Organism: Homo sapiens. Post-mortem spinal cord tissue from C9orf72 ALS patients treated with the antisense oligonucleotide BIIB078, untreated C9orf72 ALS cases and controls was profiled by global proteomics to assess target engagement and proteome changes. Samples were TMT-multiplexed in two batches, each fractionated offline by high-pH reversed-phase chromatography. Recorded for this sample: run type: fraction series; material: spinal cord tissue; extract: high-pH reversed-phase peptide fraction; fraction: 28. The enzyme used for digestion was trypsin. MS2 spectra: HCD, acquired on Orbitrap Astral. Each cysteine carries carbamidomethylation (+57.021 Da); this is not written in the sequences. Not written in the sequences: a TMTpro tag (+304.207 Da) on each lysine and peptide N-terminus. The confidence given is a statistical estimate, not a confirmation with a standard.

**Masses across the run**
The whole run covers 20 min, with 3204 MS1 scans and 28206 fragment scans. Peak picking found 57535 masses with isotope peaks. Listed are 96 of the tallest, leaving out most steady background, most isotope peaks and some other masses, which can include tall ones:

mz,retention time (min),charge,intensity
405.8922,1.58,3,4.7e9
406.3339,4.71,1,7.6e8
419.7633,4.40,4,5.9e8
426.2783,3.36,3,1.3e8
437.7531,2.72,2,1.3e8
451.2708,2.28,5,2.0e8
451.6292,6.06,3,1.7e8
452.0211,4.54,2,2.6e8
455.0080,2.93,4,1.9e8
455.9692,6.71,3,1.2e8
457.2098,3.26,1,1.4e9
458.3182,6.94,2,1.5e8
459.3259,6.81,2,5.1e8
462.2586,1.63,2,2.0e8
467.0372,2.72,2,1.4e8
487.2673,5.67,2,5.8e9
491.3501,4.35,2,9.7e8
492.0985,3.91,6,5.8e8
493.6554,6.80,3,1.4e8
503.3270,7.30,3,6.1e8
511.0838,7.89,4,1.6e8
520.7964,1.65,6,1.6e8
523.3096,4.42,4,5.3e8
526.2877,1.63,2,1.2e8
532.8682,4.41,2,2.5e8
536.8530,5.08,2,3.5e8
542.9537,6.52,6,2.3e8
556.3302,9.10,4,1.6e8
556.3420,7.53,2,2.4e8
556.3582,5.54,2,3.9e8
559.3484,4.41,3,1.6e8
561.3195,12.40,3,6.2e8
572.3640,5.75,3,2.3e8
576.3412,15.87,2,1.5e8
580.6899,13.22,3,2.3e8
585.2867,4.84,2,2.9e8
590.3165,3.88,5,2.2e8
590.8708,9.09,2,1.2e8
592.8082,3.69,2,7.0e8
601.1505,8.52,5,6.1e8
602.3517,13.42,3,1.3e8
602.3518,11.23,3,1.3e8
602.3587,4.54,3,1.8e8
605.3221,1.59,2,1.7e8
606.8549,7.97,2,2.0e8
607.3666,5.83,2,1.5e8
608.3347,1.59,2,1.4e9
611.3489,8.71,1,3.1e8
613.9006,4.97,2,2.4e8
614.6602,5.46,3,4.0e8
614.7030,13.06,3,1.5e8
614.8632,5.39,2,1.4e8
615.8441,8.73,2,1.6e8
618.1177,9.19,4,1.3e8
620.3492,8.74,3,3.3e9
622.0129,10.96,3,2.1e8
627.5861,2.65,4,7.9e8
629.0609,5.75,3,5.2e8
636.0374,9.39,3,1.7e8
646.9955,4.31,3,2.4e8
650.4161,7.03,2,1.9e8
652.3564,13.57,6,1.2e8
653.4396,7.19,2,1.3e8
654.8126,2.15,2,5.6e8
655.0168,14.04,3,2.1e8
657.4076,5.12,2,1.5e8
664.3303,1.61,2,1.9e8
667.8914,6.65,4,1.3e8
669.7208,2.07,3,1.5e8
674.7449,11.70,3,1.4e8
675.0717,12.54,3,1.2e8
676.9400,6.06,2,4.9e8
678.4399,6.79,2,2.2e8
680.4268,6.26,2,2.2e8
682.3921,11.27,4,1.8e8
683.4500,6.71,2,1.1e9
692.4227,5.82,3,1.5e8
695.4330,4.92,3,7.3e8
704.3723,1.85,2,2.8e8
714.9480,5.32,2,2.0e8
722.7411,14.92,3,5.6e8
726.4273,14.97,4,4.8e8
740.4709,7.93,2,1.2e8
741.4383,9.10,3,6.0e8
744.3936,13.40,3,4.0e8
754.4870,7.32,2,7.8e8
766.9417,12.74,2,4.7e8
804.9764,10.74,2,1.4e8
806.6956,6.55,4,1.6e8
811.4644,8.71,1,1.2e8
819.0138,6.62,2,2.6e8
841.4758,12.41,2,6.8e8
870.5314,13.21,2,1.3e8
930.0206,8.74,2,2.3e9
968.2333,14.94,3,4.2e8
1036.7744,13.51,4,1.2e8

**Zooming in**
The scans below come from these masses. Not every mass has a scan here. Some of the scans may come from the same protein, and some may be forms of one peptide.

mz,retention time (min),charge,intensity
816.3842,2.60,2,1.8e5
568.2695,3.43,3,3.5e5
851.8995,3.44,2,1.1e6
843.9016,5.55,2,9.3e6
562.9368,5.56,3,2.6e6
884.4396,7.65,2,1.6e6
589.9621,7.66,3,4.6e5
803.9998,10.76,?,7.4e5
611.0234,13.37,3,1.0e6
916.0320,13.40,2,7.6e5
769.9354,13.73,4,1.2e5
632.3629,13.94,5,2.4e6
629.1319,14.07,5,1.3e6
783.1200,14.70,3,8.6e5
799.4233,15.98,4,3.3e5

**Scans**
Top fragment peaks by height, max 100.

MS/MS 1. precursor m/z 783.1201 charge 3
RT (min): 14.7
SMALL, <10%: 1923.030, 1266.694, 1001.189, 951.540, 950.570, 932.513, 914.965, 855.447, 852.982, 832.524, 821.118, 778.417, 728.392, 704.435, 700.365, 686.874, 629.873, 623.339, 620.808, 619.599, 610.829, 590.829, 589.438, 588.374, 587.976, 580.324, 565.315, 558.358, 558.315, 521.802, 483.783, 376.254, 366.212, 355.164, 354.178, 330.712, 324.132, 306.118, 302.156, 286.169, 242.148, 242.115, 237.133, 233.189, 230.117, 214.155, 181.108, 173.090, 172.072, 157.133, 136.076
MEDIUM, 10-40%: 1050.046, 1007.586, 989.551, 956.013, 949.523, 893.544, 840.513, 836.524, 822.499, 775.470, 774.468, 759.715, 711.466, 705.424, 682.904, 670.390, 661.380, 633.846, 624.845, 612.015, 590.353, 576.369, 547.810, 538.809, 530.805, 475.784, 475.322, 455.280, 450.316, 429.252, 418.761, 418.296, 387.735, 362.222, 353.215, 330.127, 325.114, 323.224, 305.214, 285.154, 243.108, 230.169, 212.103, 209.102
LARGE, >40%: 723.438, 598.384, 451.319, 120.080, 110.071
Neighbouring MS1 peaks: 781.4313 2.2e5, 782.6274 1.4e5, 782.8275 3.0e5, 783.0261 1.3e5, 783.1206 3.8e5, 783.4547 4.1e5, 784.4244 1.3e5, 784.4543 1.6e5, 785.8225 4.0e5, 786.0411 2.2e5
Matched peaks:
y(1) 451.319
y(2) 598.384
y(3) 711.466
y(4) 840.513
b(1) 376.254
b(2) 475.322
b(3) 576.369
b(4) 723.438
b(5) 836.524
b(6) 893.544
b(7) 1007.586
b(10) 1266.694
y(4)-H2O 822.499
y(5)-H2O 950.570
y(5)-NH3 951.540
y(5)-H2O++ 475.784
b(3)-H2O 558.358
b(4)-H2O 705.424
internal IGN 285.154
F immonium 120.080
cleaved tag 305.214
Peptide: AVTFIGNSTAIQELFK
Match probability: 99%
Other contenders: none

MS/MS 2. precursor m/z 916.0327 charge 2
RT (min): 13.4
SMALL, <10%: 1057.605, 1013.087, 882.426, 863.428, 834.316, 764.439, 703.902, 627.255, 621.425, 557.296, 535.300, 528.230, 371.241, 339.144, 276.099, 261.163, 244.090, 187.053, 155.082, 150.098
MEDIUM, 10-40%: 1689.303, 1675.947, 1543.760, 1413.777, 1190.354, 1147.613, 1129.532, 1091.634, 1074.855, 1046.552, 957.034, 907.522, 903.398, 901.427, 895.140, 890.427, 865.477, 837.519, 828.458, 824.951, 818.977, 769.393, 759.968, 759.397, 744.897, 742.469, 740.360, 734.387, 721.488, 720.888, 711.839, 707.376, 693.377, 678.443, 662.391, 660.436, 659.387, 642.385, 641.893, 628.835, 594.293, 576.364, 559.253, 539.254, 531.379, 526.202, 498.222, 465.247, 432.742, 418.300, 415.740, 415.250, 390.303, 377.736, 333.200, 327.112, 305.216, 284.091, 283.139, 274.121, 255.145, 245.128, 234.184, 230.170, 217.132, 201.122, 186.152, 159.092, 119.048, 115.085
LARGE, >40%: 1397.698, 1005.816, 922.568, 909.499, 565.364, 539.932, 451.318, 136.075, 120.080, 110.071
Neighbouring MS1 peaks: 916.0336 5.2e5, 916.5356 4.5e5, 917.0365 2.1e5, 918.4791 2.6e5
Matched peaks:
y(1) 451.318
y(3) 565.364
y(4) 678.443
y(6) 922.568
y(11) 1413.777
y(11)++ 707.376
b(1) 418.300
b(3) 576.364
b(6) 909.499
y(4)-H2O 660.436
a(1) 390.303
parent-NH3++ 907.522
F immonium 120.080
cleaved tag 305.216
Peptide: LGTAFDPFLGGK
Match probability: 99%
Other contenders: none

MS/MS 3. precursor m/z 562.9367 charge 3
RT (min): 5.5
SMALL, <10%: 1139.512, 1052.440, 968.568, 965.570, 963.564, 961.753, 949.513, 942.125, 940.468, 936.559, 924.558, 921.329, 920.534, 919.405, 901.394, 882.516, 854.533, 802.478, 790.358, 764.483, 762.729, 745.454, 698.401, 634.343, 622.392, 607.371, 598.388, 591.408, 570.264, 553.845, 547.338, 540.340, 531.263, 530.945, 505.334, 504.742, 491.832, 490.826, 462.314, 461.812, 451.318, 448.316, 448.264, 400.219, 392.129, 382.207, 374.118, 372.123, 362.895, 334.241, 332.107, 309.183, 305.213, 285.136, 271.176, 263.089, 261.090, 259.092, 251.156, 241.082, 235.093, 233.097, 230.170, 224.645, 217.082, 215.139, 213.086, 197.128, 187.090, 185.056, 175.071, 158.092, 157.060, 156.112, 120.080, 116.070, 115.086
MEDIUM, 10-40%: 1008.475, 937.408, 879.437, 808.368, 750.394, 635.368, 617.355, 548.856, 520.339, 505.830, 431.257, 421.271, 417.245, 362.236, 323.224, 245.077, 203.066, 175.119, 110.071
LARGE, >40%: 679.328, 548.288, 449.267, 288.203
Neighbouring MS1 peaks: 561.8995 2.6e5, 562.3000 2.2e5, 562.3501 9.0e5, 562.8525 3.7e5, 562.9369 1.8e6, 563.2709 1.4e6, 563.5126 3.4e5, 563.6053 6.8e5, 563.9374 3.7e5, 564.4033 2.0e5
Matched peaks:
y(1) 175.119
y(2) 288.203
y(3) 417.245
y(4) 548.288
y(5) 679.328
y(6) 808.368
y(7) 937.408
y(8) 1052.440
b(1) 362.236
b(2) 449.267
b(4) 635.368
b(5) 750.394
b(6) 879.437
b(7) 1008.475
b(8) 1139.512
y(1)-NH3 158.092
y(2)-NH3 271.176
y(3)-NH3 400.219
y(4)-NH3 531.263
y(6)-H2O 790.358
y(7)-H2O 919.405
b(2)-H2O 431.257
b(4)-H2O 617.355
a(1) 334.241
a(2) 421.271
a(3) 520.339
a(4) 607.371
internal SD-CO 175.071
internal SD-H2O 185.056
internal SD 203.066
internal DE-CO 217.082
internal EM-CO 233.097
internal MM-CO 235.093
internal EE-H2O 241.082
internal DE 245.077
internal EE 259.092
internal EM 261.090
internal MM 263.089
internal SDE 332.107
internal DEE 374.118
internal EMM 392.129
cleaved tag 305.213
Peptide: GSVSDEEMMELR
Match probability: 99%
Other contenders: none

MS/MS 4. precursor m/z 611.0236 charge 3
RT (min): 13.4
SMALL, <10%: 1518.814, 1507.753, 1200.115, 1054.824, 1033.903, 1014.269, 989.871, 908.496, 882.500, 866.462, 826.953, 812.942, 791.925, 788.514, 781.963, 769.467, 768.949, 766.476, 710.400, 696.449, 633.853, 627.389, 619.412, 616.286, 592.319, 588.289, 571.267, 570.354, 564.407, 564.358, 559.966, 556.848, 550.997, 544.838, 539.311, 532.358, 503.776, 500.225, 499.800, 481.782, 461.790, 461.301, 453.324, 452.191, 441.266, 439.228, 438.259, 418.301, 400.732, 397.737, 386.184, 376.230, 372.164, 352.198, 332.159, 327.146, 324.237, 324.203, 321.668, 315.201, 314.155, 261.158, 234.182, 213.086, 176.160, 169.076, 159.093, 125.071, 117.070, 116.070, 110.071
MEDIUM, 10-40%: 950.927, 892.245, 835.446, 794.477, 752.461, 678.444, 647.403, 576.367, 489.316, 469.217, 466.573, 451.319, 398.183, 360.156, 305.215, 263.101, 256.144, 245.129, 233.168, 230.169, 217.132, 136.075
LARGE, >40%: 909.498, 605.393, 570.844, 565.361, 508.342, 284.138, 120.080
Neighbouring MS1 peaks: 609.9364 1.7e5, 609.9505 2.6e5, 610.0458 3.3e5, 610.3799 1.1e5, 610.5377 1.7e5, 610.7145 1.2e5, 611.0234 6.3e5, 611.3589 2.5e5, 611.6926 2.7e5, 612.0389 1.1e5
The same neutral mass as scan 2, at another charge and at about the same time. Recurring here: that scan's b(1), b(3), b(6), y(1), y(3) and y(4).
Matched peaks:
y(1) 451.319
y(2) 508.342
y(3) 565.361
y(4) 678.444
y(6)++ 461.790
b(1) 418.301
b(3) 576.367
b(4) 647.403
b(5) 794.477
b(6) 909.498
a(4) 619.412
a(5) 766.476
internal FDP 360.156
F immonium 120.080
cleaved tag 305.215
Peptide: LGTAFDPFLGGK
Match probability: 99%
Other contenders: none

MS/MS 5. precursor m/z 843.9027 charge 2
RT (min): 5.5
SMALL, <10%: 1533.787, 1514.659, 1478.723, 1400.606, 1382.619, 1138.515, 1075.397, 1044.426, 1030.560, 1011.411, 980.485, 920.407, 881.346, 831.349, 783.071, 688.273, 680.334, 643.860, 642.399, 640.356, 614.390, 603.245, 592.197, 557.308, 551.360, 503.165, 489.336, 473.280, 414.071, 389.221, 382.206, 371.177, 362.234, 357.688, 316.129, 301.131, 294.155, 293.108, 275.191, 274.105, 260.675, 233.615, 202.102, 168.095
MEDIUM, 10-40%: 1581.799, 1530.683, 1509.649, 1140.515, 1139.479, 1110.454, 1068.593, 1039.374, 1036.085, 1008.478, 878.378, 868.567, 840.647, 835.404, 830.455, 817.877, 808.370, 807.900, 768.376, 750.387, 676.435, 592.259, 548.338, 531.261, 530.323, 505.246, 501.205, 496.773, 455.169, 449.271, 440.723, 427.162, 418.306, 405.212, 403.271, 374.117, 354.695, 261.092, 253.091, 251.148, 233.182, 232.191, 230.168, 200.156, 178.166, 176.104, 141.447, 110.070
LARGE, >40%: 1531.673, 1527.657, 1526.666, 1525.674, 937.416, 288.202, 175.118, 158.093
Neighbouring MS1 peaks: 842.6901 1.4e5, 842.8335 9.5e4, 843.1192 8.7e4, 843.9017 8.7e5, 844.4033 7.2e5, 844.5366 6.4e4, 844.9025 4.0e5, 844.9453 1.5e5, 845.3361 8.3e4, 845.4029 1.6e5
Same neutral mass as scan 3, at another charge and at about the same time. Shared peaks include scan 3's b(1), b(2), b(5), b(7), y(1), y(2), y(6) and y(7).
Matched peaks:
y(1) 175.118
y(2) 288.202
y(6) 808.370
y(7) 937.416
y(9) 1139.479
b(1) 362.234
b(2) 449.271
b(3) 548.338
b(5) 750.387
b(7) 1008.478
y(1)-NH3 158.093
y(4)-NH3 531.261
b(3)-H2O 530.323
a(7) 980.485
parent-NH3++ 835.404
internal DEE 374.117
Peptide: GSVSDEEMMELR
Match probability: 99%
Other contenders: none

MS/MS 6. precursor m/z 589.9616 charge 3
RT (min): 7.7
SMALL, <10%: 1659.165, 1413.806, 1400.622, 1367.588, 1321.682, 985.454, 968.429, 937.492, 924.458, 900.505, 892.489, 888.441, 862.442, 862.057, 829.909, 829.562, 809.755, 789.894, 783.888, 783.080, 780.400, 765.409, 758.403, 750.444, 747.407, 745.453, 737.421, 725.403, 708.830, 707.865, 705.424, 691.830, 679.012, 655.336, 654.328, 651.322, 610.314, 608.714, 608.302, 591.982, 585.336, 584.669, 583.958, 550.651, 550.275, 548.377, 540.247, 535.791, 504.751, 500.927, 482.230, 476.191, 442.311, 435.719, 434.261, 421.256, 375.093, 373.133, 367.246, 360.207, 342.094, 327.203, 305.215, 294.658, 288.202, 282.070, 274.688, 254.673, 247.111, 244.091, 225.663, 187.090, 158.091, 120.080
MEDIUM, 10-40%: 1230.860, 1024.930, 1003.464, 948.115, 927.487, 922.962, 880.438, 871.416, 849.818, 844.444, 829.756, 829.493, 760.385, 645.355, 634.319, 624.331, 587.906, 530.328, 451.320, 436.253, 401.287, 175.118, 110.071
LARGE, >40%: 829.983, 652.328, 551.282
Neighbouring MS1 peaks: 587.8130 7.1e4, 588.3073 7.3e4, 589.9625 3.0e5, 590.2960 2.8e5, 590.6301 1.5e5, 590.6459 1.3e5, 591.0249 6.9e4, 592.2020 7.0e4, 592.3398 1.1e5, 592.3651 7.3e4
Matched peaks:
y(1) 175.118
y(2) 288.202
y(3) 401.287
y(4) 530.328
y(5) 645.355
y(6) 760.385
y(7) 888.441
y(8) 1003.464
b(1) 436.253
b(2) 551.282
b(3) 652.328
b(4) 765.409
b(5) 880.438
b(9) 1367.588
y(1)-NH3 158.091
y(7)-NH3 871.416
y(7)-H2O++ 435.719
y(8)-H2O 985.454
b(3)-H2O 634.319
b(4)-H2O 747.407
a(3) 624.331
a(4) 737.421
parent-H2O+++ 583.958
cleaved tag 305.215
Peptide: MDTIDQDDELIR
Match probability: 99%
Other contenders: none

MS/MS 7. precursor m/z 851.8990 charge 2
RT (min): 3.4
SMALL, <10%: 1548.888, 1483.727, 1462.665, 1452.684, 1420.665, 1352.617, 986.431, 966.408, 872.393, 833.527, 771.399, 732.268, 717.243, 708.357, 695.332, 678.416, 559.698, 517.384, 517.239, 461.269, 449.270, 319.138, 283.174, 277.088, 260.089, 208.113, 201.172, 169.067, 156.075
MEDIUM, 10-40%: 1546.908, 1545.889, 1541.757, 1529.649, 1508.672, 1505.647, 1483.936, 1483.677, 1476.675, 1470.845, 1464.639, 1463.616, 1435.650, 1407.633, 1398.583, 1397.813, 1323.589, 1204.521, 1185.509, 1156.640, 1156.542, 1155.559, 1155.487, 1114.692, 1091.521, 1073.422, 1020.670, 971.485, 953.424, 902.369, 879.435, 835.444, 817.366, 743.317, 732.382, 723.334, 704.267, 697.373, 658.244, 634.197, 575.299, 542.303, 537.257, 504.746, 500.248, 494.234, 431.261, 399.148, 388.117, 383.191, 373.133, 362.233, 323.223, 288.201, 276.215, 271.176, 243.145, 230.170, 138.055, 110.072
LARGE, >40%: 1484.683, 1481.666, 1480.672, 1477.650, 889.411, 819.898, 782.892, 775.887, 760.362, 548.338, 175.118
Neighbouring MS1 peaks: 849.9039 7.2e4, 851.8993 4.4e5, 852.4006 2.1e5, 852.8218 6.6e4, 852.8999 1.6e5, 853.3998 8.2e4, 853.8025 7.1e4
Compared with scan 5, this peptide measures about 15.99 Da heavier. Recurring here: that scan's b(1), b(2), b(3), y(1) and y(2). Shifted by that mass: that scan's y(7) to 953.424, y(9) to 1155.487.
Matched peaks:
y(1) 175.118
y(2) 288.201
y(5) 695.332
y(7) 953.424
y(9) 1155.487
b(1) 362.233
b(2) 449.270
b(3) 548.338
b(6) 879.435
y(2)-NH3 271.176
y(7)-CH4SO 889.411
b(2)-H2O 431.261
b(5)-H2O 732.382
b(8)-CH4SO 1091.521
Peptide: GSVSDEEM(ox)MELR
Match probability: 50%
Other contenders: GSVSDEEMM(ox)ELR - 35%

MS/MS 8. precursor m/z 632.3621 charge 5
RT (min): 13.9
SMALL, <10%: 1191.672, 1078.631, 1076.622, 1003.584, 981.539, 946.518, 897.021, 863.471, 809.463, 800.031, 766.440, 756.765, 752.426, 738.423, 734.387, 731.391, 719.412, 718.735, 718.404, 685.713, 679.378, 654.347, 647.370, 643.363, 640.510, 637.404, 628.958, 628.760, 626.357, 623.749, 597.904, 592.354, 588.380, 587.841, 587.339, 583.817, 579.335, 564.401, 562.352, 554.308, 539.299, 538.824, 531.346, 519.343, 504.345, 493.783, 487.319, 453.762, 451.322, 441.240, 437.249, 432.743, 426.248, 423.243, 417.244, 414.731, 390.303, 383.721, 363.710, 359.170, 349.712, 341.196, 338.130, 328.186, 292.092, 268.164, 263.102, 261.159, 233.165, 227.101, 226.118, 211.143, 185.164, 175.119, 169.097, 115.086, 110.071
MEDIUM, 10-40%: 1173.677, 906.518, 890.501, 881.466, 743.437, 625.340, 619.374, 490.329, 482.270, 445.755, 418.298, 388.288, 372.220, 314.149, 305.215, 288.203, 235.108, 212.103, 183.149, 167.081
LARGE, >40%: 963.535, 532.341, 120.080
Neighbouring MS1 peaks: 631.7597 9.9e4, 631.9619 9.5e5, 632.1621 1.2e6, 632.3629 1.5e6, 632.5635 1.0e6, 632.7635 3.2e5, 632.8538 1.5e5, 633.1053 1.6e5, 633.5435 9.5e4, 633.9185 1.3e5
Matched peaks:
y(1) 175.119
y(2) 288.203
y(3) 417.244
y(4) 554.308
y(5) 625.340
y(6) 738.423
y(7) 809.463
y(8) 906.518
y(8)++ 453.762
y(9) 963.535
y(9)++ 482.270
y(10) 1076.622
y(11) 1173.677
y(11)++ 587.339
y(17)+++ 718.404
b(1) 418.298
b(2) 532.341
b(4) 743.437
b(5) 890.501
b(6) 1003.584
y(9)-NH3 946.518
a(1) 390.303
a(2) 504.345
internal PA 169.097
internal PL-CO 183.149
internal PL 211.143
internal NP 212.103
internal GPA 226.118
internal EP 227.101
internal FL-CO 233.165
internal DF-CO 235.108
internal FL 261.159
internal DF 263.102
internal PLG 268.164
internal LVD 328.186
internal PNF 359.170
internal GK 490.329
internal KE 562.352
internal GKE 619.374
internal DFGK 752.426
internal FGKE 766.440
H immonium 110.071
F immonium 120.080
cleaved tag 305.215
y(11)++ isotope 587.841
y(17)+++ isotope 718.735
Peptide: LNPNFLVDFGKEPLGPALAHELR as its M+2 isotope
Match probability: 99%
Other contenders: none

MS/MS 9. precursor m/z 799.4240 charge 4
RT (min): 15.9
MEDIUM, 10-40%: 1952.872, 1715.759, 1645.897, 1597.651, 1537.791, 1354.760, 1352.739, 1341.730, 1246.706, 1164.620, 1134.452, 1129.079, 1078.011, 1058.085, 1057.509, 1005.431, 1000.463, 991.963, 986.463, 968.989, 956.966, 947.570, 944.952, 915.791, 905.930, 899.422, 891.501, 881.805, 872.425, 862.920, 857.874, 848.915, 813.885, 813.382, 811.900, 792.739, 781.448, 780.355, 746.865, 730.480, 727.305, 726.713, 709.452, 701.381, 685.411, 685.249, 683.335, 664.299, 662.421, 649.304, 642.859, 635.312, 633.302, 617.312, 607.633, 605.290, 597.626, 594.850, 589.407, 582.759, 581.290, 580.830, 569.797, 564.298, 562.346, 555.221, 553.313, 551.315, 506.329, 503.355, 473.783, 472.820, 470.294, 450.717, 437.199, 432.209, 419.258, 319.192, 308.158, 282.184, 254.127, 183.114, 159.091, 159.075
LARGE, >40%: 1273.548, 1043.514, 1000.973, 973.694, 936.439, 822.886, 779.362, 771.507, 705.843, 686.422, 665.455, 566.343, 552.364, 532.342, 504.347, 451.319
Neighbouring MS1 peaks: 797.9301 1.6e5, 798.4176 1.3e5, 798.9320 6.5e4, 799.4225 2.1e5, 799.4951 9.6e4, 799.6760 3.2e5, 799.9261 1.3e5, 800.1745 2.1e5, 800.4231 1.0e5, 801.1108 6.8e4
Matched peaks:
y(1) 451.319
y(2) 552.364
y(3) 665.455
b(2) 551.315
b(8)++ 649.304
b(9)++ 705.843
b(10)++ 779.362
b(11)++ 822.886
b(12)++ 872.425
b(14)++ 1000.973
b(15)++ 1057.509
b(11)-H2O++ 813.885
b(14)-H2O++ 991.963
Peptide: VM(ox)YMGEEHLFSVEQITAMLLTK
Match probability: 95%
Other contenders: none

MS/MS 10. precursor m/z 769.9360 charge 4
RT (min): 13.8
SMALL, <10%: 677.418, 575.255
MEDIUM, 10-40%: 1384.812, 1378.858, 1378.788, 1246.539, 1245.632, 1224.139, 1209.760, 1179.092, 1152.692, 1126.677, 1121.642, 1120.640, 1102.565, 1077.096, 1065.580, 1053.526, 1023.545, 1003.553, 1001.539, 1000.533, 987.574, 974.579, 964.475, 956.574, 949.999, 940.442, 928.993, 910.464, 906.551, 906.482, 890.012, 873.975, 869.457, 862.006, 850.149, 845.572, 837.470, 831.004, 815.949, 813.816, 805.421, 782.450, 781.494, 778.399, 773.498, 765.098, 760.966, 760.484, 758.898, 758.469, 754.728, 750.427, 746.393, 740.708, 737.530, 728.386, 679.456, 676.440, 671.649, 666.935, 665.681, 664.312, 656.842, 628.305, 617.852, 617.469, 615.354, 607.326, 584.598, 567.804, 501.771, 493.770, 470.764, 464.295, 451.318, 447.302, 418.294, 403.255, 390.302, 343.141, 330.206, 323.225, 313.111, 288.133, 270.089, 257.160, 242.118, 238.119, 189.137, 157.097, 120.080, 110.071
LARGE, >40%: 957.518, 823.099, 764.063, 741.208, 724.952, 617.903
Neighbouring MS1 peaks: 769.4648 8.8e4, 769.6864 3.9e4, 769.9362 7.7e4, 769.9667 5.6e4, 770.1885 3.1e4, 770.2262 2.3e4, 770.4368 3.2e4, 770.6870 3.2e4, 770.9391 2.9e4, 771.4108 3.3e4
Matched peaks: -
Peptide: no reliable match

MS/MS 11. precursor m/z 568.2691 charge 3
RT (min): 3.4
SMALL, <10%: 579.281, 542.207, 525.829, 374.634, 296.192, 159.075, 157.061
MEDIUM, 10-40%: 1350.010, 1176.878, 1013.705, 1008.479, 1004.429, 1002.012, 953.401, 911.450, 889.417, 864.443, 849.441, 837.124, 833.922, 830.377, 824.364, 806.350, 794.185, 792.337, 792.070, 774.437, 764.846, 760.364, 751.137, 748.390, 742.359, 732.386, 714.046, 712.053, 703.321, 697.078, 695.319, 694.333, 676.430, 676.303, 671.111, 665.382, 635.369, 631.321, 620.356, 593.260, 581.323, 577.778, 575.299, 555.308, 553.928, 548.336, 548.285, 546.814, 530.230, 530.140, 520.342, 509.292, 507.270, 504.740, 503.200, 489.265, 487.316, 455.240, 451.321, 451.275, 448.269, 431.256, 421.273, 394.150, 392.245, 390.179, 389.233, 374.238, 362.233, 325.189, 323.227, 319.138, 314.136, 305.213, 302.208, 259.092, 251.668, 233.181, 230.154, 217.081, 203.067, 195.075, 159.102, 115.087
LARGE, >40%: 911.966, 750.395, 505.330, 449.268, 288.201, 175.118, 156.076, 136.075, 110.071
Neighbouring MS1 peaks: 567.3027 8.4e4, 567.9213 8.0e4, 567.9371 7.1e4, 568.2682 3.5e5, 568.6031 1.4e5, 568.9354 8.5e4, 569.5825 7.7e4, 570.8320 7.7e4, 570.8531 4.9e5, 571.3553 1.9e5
Compared with scan 5, the neutral mass is about 15.99 Da heavier. The peaks in common include that scan's b(1), b(2), b(3), b(5), b(7), y(1) and y(2). Shifted by that mass: scan 5's y(6) to 824.364, y(7) to 953.401.
Matched peaks:
y(1) 175.118
y(2) 288.201
y(4) 548.285
y(5) 695.319
y(6) 824.364
y(7) 953.401
b(1) 362.233
b(2) 449.268
b(3) 548.336
b(4) 635.369
b(5) 750.395
b(7) 1008.479
y(5)-CH4SO 631.321
y(6)-CH4SO 760.364
y(6)-H2O 806.350
y(8)-CH4SO 1004.429
b(2)-H2O 431.256
b(5)-H2O 732.386
a(2) 421.273
a(3) 520.342
cleaved tag 305.213
Peptide: GSVSDEEM(ox)MELR
Match probability: 95%
Other contenders: GSVSDEEMM(ox)ELR - 5%

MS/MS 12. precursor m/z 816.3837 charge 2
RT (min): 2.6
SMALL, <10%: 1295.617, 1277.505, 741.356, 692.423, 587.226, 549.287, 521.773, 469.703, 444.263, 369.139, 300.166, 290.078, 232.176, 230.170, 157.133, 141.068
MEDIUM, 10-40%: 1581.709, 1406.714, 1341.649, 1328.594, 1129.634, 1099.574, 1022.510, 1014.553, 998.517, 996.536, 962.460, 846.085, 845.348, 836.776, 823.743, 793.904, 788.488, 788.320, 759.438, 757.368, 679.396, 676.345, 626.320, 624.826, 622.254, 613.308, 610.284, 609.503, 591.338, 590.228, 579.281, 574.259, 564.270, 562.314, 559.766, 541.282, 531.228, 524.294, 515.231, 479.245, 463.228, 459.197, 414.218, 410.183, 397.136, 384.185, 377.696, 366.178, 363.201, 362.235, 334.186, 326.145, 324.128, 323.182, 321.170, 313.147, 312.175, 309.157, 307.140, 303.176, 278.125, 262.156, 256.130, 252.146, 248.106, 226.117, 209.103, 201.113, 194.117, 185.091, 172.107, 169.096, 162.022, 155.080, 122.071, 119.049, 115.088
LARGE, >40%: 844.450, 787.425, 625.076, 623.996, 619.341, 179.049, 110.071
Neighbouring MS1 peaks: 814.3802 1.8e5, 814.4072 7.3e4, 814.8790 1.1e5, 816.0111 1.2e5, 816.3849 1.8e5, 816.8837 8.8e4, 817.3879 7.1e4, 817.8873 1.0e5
Matched peaks:
y(1) 179.049
y(6) 590.228
y(8) 788.320
y(9) 845.348
b(1) 362.235
b(3) 562.314
b(4) 619.341
b(6) 787.425
b(7) 844.450
b(10) 1099.574
y(2)-H2O 290.078
a(6) 759.438
internal AGP 226.117
internal GPT 256.130
Peptide: GEAGPAGPTGPAGEC
Match probability: 99%
Other contenders: none

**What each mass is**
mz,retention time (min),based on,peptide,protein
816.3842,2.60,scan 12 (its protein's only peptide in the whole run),GEAGPAGPTGPAGEC,C1QTNF5 (rests on one peptide)
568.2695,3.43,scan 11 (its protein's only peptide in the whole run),GSVSDEEM(ox)MELR (site uncertain),LCP1 (rests on one peptide)
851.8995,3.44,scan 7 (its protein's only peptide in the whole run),GSVSDEEM(ox)MELR (site uncertain),LCP1 (rests on one peptide)
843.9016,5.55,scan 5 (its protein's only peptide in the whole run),GSVSDEEMMELR,LCP1 (rests on one peptide)
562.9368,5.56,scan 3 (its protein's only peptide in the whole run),GSVSDEEMMELR,LCP1 (rests on one peptide)
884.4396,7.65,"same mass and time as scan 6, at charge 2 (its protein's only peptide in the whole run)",MDTIDQDDELIR,USP9X (rests on one peptide)
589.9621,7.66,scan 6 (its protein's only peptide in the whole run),MDTIDQDDELIR,USP9X (rests on one peptide)
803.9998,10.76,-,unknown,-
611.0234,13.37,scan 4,LGTAFDPFLGGK,HSPH1
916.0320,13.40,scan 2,LGTAFDPFLGGK,HSPH1
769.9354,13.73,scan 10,unknown,-
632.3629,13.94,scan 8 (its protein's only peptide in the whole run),LNPNFLVDFGKEPLGPALAHELR as its M+2 isotope,SELENBP1 (rests on one peptide)
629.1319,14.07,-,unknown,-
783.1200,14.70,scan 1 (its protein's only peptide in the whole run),AVTFIGNSTAIQELFK,TUBB (rests on one peptide)
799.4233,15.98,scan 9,VM(ox)YMGEEHLFSVEQITAMLLTK,HSPH1

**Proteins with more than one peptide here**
- Scans 2, 4 and 9: 2 peptides of Heat shock protein 105 kDa (HSPH1, Q92598). These scans cover residues 103-124 and 223-234 of its 858 residues.